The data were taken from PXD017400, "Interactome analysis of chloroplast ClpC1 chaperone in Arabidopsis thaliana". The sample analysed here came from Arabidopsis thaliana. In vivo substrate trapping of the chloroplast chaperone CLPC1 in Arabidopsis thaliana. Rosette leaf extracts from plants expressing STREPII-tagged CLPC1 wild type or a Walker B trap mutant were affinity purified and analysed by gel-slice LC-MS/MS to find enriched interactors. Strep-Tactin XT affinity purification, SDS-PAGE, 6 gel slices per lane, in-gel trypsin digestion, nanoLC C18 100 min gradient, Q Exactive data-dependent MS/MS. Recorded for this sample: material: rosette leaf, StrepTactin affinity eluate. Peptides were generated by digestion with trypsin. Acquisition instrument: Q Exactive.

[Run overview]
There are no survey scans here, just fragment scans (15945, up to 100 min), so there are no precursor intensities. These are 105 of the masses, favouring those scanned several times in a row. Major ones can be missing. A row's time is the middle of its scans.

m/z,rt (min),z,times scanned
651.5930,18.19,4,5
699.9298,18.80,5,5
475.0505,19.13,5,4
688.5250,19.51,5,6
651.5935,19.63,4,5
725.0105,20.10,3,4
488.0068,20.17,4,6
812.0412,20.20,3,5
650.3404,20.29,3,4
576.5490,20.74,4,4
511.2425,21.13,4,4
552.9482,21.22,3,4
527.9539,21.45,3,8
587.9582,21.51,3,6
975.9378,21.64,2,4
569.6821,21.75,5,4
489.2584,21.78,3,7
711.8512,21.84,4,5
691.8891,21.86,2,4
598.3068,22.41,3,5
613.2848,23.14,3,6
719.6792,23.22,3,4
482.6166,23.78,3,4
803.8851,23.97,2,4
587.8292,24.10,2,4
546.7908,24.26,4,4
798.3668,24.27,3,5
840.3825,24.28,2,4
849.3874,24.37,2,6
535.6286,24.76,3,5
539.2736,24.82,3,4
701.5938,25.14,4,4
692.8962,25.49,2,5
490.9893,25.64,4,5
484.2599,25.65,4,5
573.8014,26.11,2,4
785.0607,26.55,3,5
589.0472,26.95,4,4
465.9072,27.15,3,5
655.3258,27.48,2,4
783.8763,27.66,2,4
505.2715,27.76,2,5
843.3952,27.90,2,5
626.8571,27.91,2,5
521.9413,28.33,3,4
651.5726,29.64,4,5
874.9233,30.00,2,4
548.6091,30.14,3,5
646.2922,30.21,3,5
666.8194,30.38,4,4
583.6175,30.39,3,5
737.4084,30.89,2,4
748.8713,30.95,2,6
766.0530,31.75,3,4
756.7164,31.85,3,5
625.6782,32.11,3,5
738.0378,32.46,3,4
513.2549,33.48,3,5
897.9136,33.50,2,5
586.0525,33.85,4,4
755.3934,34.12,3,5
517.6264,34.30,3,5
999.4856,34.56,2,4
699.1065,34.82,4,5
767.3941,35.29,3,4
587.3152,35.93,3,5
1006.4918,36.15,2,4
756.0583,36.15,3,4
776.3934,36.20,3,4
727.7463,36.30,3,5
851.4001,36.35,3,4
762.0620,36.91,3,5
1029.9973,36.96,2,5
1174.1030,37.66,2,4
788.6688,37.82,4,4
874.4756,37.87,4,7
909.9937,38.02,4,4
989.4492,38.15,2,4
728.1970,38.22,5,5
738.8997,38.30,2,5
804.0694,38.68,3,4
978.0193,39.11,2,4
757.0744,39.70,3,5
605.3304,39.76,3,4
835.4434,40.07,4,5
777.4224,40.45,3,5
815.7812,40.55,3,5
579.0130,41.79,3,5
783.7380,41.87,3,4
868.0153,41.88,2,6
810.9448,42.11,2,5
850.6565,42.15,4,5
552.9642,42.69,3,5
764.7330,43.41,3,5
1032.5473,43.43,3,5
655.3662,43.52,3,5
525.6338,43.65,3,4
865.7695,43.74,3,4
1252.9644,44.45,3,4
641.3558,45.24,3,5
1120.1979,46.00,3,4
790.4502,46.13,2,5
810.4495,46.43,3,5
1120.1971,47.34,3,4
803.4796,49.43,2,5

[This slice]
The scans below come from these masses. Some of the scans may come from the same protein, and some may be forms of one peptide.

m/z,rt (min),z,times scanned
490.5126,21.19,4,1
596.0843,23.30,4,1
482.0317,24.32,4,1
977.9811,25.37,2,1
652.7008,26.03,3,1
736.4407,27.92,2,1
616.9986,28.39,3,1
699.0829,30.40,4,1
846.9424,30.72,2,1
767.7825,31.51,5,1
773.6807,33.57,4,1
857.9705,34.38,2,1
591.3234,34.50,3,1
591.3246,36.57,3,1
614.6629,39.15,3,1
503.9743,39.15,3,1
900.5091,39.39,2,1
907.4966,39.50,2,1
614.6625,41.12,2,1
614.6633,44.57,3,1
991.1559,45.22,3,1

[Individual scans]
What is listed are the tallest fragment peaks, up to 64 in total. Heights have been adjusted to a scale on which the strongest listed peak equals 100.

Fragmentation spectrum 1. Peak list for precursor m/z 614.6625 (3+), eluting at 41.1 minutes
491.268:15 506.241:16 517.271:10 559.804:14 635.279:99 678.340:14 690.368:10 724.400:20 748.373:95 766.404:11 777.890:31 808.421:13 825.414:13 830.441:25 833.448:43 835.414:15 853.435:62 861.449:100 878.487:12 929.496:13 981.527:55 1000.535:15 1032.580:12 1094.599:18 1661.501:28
Best match: ARYDEIIKEVS[+27.9949]SYLK
Confidence in the match: 20%
Could also be: ARYDEIIKEVSS[+27.9949]YLK 20%
Positional isomers that this scan does not fully resolve.
Ions assigned under the best match: b7 at 861.45, b5 at 635.28, b6 at 748.37, y7 at 853.44, y8 at 981.53, y6 at 724.40, y9 at 1094.60, b4 at 506.24, y7-H2O at 835.41, y8²⁺ at 491.27, b9²⁺ at 559.80

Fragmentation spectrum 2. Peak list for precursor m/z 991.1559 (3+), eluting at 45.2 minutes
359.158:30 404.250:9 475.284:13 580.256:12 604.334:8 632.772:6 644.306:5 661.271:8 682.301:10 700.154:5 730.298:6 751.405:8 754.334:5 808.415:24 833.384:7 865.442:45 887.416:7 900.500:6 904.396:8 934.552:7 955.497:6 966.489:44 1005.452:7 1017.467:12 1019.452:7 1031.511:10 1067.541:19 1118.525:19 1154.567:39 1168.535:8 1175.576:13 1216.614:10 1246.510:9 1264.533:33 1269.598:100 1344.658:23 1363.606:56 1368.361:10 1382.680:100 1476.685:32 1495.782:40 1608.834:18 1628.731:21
Best match: NMITGTSQADC[+71.0371]AVLIIDSTTGGFEAGISK
Confidence in the match: 70%
Could also be: none
Ions assigned: y14 at 1382.68, y13 at 1269.60, b13 at 1363.61, y9 at 865.44, y10 at 966.49, y15 at 1495.78, y12 at 1154.57, b12 at 1264.53, b14 at 1476.69, y8 at 808.42, y11 at 1067.54, y16 at 1608.83, y5 at 475.28, b12-H2O at 1246.51, y4 at 404.25, y6 at 604.33, y7 at 751.41, b10 at 1019.45, b8 at 833.38

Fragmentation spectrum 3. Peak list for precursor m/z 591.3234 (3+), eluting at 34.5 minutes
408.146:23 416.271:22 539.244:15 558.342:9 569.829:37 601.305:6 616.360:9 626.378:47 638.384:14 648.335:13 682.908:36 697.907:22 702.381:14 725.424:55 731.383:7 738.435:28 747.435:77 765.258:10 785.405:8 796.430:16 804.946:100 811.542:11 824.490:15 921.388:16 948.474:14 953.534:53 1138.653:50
Best match: YDEIIK[+57.0215]EVSSYLKK
Confidence in the match: 75%
Could also be: none
Ions assigned: y13²⁺ at 804.95, y12²⁺ at 747.44, y6 at 725.42, y8 at 953.53, y9 at 1138.65, y10²⁺ at 626.38, y9²⁺ at 569.83, y11²⁺ at 682.91, y12-H2O²⁺ at 738.44, b3 at 408.15, y13-NH3²⁺ at 796.43, y7 at 824.49, y5 at 638.38, b7 at 948.47

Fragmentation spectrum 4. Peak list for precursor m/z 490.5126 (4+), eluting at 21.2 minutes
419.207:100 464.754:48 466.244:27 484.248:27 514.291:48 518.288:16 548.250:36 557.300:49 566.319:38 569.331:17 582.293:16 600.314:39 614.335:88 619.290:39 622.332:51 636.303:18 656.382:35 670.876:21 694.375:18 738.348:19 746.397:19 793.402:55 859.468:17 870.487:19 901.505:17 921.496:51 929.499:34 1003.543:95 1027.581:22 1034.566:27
Best match: LKGEEVLTKDNIAEPM[+15.9949]R
Confidence in the match: 90%
Could also be: none
Ions assigned: y3 at 419.21, b11²⁺ at 614.34, b5 at 557.30, y5 at 619.29, y4 at 548.25, b12²⁺ at 670.88, b8 at 870.49

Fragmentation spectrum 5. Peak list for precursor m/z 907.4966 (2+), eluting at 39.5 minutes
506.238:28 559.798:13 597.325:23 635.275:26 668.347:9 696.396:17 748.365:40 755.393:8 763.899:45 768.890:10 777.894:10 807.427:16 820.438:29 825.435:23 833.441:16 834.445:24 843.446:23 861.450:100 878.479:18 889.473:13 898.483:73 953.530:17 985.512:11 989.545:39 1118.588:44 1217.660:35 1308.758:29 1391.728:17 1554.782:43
Best match: ARYDEIIKEVSSYLK
Confidence in the match: 99%
Could also be: none
Ions assigned: b7 at 861.45, prec-H2O²⁺ at 898.48, b9 at 1118.59, b13 at 1554.78, b6 at 748.37, b8 at 989.55, b10 at 1217.66, y11 at 1308.76, b4 at 506.24, b5 at 635.28, b14²⁺ at 834.45, b7-H2O at 843.45, y7 at 825.44, y5 at 597.33, y6 at 696.40, b12 at 1391.73, y8 at 953.53, y7-H2O at 807.43, b9²⁺ at 559.80, b13-H2O²⁺ at 768.89, b13²⁺ at 777.89

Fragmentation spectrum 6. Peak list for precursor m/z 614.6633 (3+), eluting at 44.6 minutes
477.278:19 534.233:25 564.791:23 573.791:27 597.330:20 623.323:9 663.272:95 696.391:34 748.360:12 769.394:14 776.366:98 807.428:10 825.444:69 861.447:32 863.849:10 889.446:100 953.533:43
Against scan 5, the neutral mass is about 27.99 Da heavier. The peaks in common include scan 5's y5, y6, y7 and y8. Moved by the same mass, divided by the ion's charge: scan 5's b4 to 534.23, b5 to 663.27, b6 to 776.37, b7 to 889.45, b9²⁺ to 573.79.
Best match: [+27.9949]-ARYDEIIKEVSSYLK
Confidence in the match: 85%
Could also be: none
Ions assigned: b7 at 889.45, b6 at 776.37, b5 at 663.27, y7 at 825.44, y8 at 953.53, y6 at 696.39, a7 at 861.45, b9²⁺ at 573.79, b4 at 534.23, b9-H2O²⁺ at 564.79, y5 at 597.33, a6 at 748.36, y7-H2O at 807.43, b10²⁺ at 623.32

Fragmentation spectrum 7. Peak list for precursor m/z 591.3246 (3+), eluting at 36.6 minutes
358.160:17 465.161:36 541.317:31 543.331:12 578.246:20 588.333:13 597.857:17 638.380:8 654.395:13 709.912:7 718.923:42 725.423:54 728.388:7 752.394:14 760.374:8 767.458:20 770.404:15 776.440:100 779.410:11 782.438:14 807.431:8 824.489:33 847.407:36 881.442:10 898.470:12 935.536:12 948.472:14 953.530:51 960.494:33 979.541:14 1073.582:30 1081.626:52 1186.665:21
Best match: [+57.0215]-YDEIIKEVSSYLKK
Confidence in the match: 75%
Could also be: YD[+57.0215]EIIKEVSSYLKK 5%
Positional isomers that this scan does not fully resolve.
Ions assigned under the best match: y13²⁺ at 776.44, y6 at 725.42, y9 at 1081.63, y8 at 953.53, y12²⁺ at 718.92, b3 at 465.16, y7 at 824.49, y9²⁺ at 541.32, b4 at 578.25, int. DEI at 358.16, y10²⁺ at 597.86, b7 at 948.47, y11²⁺ at 654.40, y12-H2O²⁺ at 709.91

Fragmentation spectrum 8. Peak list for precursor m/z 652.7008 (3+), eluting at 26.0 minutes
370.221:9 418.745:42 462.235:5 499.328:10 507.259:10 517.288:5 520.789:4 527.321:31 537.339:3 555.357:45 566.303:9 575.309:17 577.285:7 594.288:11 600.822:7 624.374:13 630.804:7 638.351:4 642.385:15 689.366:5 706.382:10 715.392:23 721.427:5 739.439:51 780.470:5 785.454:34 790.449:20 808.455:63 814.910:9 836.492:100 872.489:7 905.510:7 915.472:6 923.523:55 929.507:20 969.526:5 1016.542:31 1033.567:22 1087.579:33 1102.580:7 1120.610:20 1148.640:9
Best match: KLDVAPPSPQSPPSPPTLK
Confidence in the match: 99%
Could also be: none
Ions assigned: y8 at 836.49, b8 at 808.46, y9 at 923.52, y7 at 739.44, y5 at 555.36, y8²⁺ at 418.75, b5 at 527.32, b10-NH3 at 1016.54, y14²⁺ at 715.39, b10 at 1033.57, b8-H2O at 790.45, b11 at 1120.61, y6 at 642.39, b6 at 624.37, int. PPSPQS at 594.29, int. PPSPQ at 507.26, y14-H2O²⁺ at 706.38, a5 at 499.33, y7²⁺ at 370.22, y11-NH3²⁺ at 566.30, y11 at 1148.64, b11-H2O at 1102.58, b12-NH3²⁺ at 600.82, b9 at 905.51, b7 at 721.43, b10²⁺ at 517.29, y5-H2O at 537.34

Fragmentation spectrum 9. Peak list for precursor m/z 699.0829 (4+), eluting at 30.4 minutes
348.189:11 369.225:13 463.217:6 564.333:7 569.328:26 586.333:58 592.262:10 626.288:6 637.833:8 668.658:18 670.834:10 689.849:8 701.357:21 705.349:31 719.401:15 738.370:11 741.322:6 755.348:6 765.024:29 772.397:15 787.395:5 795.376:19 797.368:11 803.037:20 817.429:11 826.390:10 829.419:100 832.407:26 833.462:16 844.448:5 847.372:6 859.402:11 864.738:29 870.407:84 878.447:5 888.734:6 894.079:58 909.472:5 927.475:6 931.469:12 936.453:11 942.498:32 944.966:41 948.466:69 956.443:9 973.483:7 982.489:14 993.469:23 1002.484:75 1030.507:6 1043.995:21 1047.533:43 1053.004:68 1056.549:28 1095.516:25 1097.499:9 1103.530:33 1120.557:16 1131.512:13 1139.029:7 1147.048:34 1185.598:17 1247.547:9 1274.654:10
Best match: LADSNSTTN[+0.9840]GNKDAENLVDKLEDNSK
Confidence in the match: 95%
Could also be: none
Ions assigned: y24³⁺ at 870.41, y18²⁺ at 1002.48, y8 at 948.47, y19²⁺ at 1053.00, y25³⁺ at 894.08, y9 at 1047.53, y17²⁺ at 944.97, y21²⁺ at 1147.05, y20²⁺ at 1103.53, y6 at 705.35, y21³⁺ at 765.02, y18-H2O²⁺ at 993.47, y19-H2O²⁺ at 1044.00, y22³⁺ at 803.04, y14²⁺ at 795.38, y18³⁺ at 668.66, y17-NH3²⁺ at 936.45, y3 at 348.19, y11 at 1274.65, y5 at 592.26, y11²⁺ at 637.83, y4 at 463.22, y9-NH3 at 1030.51

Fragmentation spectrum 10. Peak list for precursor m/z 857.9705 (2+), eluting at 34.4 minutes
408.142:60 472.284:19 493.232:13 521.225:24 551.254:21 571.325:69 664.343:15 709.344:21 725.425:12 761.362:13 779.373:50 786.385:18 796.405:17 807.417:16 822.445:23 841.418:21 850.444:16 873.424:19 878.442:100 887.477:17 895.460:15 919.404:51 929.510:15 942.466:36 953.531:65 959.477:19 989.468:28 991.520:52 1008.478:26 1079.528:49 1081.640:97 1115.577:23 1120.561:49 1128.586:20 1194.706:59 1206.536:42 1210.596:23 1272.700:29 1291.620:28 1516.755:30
Best match: YDEIIKEVSSYLKK
Confidence in the match: 90%
Could also be: none
Ions assigned: y9 at 1081.64, y8 at 953.53, b3 at 408.14, y10 at 1194.71, b4 at 521.23, b7-H2O at 873.42, a4 at 493.23, y6 at 725.43

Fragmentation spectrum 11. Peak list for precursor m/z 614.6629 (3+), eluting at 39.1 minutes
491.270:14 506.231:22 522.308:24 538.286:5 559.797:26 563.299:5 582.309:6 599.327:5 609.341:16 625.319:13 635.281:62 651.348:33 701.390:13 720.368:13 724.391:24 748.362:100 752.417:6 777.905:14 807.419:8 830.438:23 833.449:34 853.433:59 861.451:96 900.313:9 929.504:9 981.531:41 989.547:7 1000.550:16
Against scan 5, the neutral mass is about 27.99 Da heavier. Shared peaks include scan 5's b4, b5, b6, b7, b8 and b9²⁺. Moved by the same mass: that scan's y5 to 625.32, y6 to 724.39, y7 to 853.43, y8 to 981.53.
Best match: ARYDEIIKEVSS[+27.9949]YLK
Confidence in the match: 70%
Could also be: ARYDEIIKEVS[+27.9949]SYLK 15%
Positional isomers that this scan does not fully resolve.
Ions assigned under the best match: b6 at 748.36, b7 at 861.45, b5 at 635.28, y7 at 853.43, y8 at 981.53, a7 at 833.45, b9²⁺ at 559.80, y6 at 724.39, b4 at 506.23, b10²⁺ at 609.34, y8²⁺ at 491.27, a6 at 720.37, y5 at 625.32, b8 at 989.55, y4 at 538.29

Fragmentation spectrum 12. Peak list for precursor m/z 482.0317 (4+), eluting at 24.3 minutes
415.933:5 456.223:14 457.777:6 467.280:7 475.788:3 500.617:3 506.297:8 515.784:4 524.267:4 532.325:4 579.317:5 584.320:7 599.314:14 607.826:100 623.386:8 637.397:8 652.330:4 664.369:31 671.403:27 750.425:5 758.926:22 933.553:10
Best match: RPSDKPLRLPLQDVYK
Confidence in the match: 90%
Could also be: none
Ions assigned: y11²⁺ at 671.40, b13²⁺ at 758.93, b4 at 456.22, b11²⁺ at 637.40, b13³⁺ at 506.30, b5 at 584.32, b13-NH3²⁺ at 750.43, y5 at 652.33, b9²⁺ at 532.33, y4 at 524.27, b8²⁺ at 475.79

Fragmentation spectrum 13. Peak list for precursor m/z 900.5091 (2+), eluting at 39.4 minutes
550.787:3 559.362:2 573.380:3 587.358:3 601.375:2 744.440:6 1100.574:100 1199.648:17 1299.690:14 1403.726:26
Best match: GILLGFVPSGDTQVQLR
Confidence in the match: 90%
Could also be: none
Ions assigned: y10 at 1100.57, y13 at 1403.73, y11 at 1199.65, y6 at 744.44, y10²⁺ at 550.79, a6 at 573.38, b6 at 601.38

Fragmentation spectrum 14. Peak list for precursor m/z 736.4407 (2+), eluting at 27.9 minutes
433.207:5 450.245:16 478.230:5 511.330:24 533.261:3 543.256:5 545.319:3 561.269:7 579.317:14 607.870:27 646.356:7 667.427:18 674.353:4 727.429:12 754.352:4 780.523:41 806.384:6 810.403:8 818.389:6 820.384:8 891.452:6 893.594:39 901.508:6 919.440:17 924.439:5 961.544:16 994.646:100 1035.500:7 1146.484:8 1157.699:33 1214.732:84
Best match: SGLGYTIIRPGPLK
Confidence in the match: 99%
Could also be: none
Ions assigned: y9 at 994.65, y11 at 1214.73, y7 at 780.52, y8 at 893.59, y10 at 1157.70, y11²⁺ at 607.87, y5 at 511.33, y6 at 667.43, b9 at 961.54, prec-H2O²⁺ at 727.43, b6-H2O at 561.27, b5 at 478.23, b7-H2O at 674.35

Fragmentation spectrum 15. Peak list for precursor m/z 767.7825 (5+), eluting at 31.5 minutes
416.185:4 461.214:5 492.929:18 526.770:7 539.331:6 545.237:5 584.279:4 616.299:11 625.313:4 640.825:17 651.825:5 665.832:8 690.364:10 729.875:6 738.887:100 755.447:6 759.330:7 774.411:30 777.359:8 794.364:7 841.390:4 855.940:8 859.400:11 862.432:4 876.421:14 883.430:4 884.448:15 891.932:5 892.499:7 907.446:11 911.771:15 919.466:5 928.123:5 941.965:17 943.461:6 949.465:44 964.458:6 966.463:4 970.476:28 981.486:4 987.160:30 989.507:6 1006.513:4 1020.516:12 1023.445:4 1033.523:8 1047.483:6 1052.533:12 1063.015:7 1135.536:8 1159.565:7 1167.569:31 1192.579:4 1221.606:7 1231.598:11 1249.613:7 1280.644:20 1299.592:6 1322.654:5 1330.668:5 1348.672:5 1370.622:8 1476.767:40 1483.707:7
Best match: GAANFTSQVIIM[+15.9949]NHPGQIGN[+0.9840]GYAPVLDC[+57.0215]HTSHIAVK
Confidence in the match: 95%
Could also be: none
Ions assigned: y13²⁺ at 738.89, y26³⁺ at 949.47, y13 at 1476.77, y10 at 1167.57, y27³⁺ at 987.16, y14²⁺ at 774.41, y18²⁺ at 970.48, y11 at 1280.64, y13³⁺ at 492.93, y11²⁺ at 640.83, y17²⁺ at 941.97, y16²⁺ at 884.45, y25³⁺ at 911.77, b9 at 876.42, y9 at 1052.53, b12-H2O at 1231.60, b9-NH3 at 859.40, y12²⁺ at 690.36, b22-H2O²⁺ at 1135.54, b8 at 777.36, y15²⁺ at 855.94, b12 at 1249.61, b14-NH3 at 1483.71, y22-NH3²⁺ at 1159.57, y8 at 892.50, b21²⁺ at 1063.02, y9²⁺ at 526.77, y13-H2O²⁺ at 729.88, y7 at 755.45, b10 at 989.51, b5 at 461.21, b17²⁺ at 891.93, b6-NH3 at 545.24, y10²⁺ at 584.28, b17-NH3²⁺ at 883.43

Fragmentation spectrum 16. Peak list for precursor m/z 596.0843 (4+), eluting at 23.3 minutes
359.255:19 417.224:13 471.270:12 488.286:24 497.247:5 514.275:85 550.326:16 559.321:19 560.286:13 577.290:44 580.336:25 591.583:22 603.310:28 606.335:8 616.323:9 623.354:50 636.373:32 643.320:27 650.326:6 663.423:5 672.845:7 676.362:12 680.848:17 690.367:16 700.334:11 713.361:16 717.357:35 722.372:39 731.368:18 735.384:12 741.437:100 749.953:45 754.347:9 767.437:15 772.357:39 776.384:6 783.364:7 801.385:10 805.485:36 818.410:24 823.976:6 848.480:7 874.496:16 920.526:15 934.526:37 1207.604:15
Best match: RSGLGYTIIRPGPLKEEPGGQR
Confidence in the match: 99%
Could also be: none
Ions assigned: b14²⁺ at 741.44, y5 at 514.28, b17³⁺ at 623.35, y7 at 772.36, b17²⁺ at 934.53, b15²⁺ at 805.49, b12²⁺ at 636.37, y6 at 643.32, b16³⁺ at 580.34, prec-H2O⁴⁺ at 591.58, y16²⁺ at 874.50, b10-H2O²⁺ at 550.33, y14²⁺ at 767.44, y4 at 417.22, b7 at 735.38, b5 at 471.27, y7-H2O at 754.35, b6-H2O at 616.32, y15²⁺ at 823.98, y5-NH3 at 497.25
Looks chimeric with: VHTVLISTQHDETVTNDEIAR, charge 4, m/z 595.31; its peaks: y4 at 488.29, y5 at 603.31, b6 at 663.42, y6 at 717.36, y7 at 818.41

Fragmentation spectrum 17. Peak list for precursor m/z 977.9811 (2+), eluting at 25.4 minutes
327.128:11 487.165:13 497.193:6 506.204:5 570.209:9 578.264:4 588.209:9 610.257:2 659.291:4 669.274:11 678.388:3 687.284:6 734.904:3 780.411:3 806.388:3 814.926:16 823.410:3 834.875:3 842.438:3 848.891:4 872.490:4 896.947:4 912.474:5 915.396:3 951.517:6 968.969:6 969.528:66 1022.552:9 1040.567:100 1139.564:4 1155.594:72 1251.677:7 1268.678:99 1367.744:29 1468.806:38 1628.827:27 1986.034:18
Best match: YYC[+57.0215]TVIDAPGHRDFIK
Confidence in the match: 99%
Could also be: none
Ions assigned: y9 at 1040.57, y11 at 1268.68, y10 at 1155.59, y8 at 969.53, y13 at 1468.81, y12 at 1367.74, y14 at 1628.83, y14²⁺ at 814.93, b3 at 487.17, b5-H2O at 669.27, b4 at 588.21, y9-H2O at 1022.55, b4-H2O at 570.21, prec-H2O²⁺ at 968.97, y8-H2O at 951.52, b5 at 687.28, a5 at 659.29, y7 at 872.49, y13²⁺ at 734.90, y5 at 678.39, b7 at 915.40

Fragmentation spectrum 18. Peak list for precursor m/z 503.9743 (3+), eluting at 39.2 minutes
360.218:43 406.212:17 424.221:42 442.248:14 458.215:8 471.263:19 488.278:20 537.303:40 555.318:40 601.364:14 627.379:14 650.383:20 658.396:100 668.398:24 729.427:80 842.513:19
Best match: SGPTVILLAGLQGVGK
Confidence in the match: 90%
Could also be: none
Ions assigned: y7 at 658.40, y8 at 729.43, y4 at 360.22, b5-H2O at 424.22, b6 at 555.32, b6-H2O at 537.30, b7 at 668.40, y5 at 488.28, b7-H2O at 650.38, y5-NH3 at 471.26, y9 at 842.51, y6 at 601.36

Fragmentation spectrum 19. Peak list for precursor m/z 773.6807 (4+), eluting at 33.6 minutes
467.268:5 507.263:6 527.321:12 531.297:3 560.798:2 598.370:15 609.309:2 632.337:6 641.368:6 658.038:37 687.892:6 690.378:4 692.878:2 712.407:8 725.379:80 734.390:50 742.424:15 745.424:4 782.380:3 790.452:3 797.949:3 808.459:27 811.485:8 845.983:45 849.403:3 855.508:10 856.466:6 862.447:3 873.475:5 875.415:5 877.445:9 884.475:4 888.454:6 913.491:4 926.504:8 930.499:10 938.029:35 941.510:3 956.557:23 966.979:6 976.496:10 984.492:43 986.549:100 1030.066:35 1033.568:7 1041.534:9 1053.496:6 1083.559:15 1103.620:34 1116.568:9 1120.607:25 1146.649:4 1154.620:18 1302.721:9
Compared with scan 8, the neutral mass is about 1135.61 Da heavier. Recurring here: that scan's b5, b8, b10 and b11. Shifted by that mass, divided by the ion's charge: scan 8's y7²⁺ to 938.03 (y18²⁺ here), y8²⁺ to 986.55 (y19²⁺ here).
Best match: KLDVAPPSPQSPPSPPTLKLDDVNPVGLGR
Confidence in the match: 90%
Could also be: none
Ions assigned: y19²⁺ at 986.55, y16²⁺ at 845.98, y19³⁺ at 658.04, y20²⁺ at 1030.07, y18²⁺ at 938.03, b8 at 808.46, b11 at 1120.61, y11 at 1154.62, y6 at 598.37, b5 at 527.32, y10 at 1041.53, y8 at 811.49, y7 at 712.41, y9 at 926.50, b10 at 1033.57, b8-H2O at 790.45, b11²⁺ at 560.80

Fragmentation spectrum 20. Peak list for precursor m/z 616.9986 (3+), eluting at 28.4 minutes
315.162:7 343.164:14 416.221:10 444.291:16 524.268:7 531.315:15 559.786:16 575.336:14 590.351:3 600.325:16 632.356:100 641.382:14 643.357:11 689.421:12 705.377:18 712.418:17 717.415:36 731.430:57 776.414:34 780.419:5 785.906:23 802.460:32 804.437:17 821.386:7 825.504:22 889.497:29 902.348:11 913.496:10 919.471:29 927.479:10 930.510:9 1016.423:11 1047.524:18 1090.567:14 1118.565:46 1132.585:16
Best match: RFVQSVSDQAVGMGVIR
Confidence in the match: 99%
Could also be: none
Ions assigned: y6 at 632.36, y7 at 731.43, b10 at 1118.57, b6 at 717.42, y8 at 802.46, b8 at 919.47, b9 at 1047.52, b7 at 804.44, b5-H2O at 600.33, b10²⁺ at 559.79, y4 at 444.29, y11 at 1132.59, b4 at 531.32, y5 at 575.34, a10 at 1090.57, y9-NH3 at 913.50, y9 at 930.51, b9²⁺ at 524.27

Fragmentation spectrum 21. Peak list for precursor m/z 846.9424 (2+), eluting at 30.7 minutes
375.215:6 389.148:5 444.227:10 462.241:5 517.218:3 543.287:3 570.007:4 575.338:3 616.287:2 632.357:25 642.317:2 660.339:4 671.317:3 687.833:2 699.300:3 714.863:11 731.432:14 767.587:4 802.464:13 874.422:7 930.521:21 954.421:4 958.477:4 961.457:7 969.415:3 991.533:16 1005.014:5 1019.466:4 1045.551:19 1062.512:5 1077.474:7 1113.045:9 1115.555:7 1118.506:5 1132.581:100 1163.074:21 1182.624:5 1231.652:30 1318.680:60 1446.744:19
Against scan 20, the neutral mass is about 156.10 Da lighter. The peaks in common include that scan's y5, y6, y7, y8, y9 and y11.
Best match: FVQSVSDQAVGMGVIR
Confidence in the match: 99%
Could also be: none
Ions assigned: y11 at 1132.58, y13 at 1318.68, y12 at 1231.65, y6 at 632.36, y9 at 930.52, y14 at 1446.74, y10 at 1045.55, y7 at 731.43, y8 at 802.46, y14-H2O²⁺ at 714.86, b4-H2O at 444.23, y11-NH3 at 1115.56, b4 at 462.24, y5 at 575.34

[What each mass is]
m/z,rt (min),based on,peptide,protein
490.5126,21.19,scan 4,LKGEEVLTKDNIAEPM[+15.9949]R,FFC
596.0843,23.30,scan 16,RSGLGYTIIRPGPLKEEPGGQR,HCF173
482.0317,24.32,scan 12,RPSDKPLRLPLQDVYK,A1
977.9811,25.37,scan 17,YYC[+57.0215]TVIDAPGHRDFIK,A1
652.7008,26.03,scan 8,KLDVAPPSPQSPPSPPTLK,HCF173
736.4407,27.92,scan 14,SGLGYTIIRPGPLK,HCF173
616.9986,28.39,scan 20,RFVQSVSDQAVGMGVIR,FFC
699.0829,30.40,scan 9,LADSNSTTN[+0.9840]GNKDAENLVDKLEDNSK,At3g49140
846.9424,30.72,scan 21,FVQSVSDQAVGMGVIR,FFC
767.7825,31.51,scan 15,GAANFTSQVIIM[+15.9949]NHPGQIGN[+0.9840]GYAPVLDC[+57.0215]HTSHIAVK,A1
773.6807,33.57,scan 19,KLDVAPPSPQSPPSPPTLKLDDVNPVGLGR,HCF173
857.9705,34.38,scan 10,YDEIIKEVSSYLKK,A1
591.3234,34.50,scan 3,YDEIIK[+57.0215]EVSSYLKK (uncertain),"A1, if the peptide is right"
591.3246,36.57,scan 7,[+57.0215]-YDEIIKEVSSYLKK (uncertain),"A1, if the peptide is right"
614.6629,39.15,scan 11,ARYDEIIKEVSS[+27.9949]YLK (site uncertain),A1
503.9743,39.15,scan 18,SGPTVILLAGLQGVGK,FFC
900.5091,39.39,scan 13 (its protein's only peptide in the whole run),GILLGFVPSGDTQVQLR,GALAK (rests on one peptide)
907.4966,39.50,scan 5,ARYDEIIKEVSSYLK,A1
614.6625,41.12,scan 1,ARYDEIIKEVS[+27.9949]SYLK (only a guess),"A1, if the peptide is right"
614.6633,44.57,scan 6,[+27.9949]-ARYDEIIKEVSSYLK,A1
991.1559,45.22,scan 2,NMITGTSQADC[+71.0371]AVLIIDSTTGGFEAGISK (uncertain),"A1, if the peptide is right"

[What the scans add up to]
- Scans 4, 18, 20 and 21: 4 peptides of Signal recognition particle subunit SRP54, chloroplastic (FFC, P37107). These scans cover residues 92-108, 126-142 and 174-189 of its 564 residues.
- Scans 5, 6, 10, 11, 12, 15 and 17: 5 peptides of Elongation factor 1-alpha 1 (A1, P0DH99). These scans cover residues 85-100, 165-180, 228-243 and 324-359 of its 449 residues. Scans 1, 2, 3 and 7 may belong here too.
- Scans 8, 14, 16 and 19: 4 peptides of Protein HIGH CHLOROPHYLL FLUORESCENCE PHENOTYPE 173, chloroplastic (HCF173, Q8W4D6). These scans cover residues 82-111 and 500-521 of its 598 residues.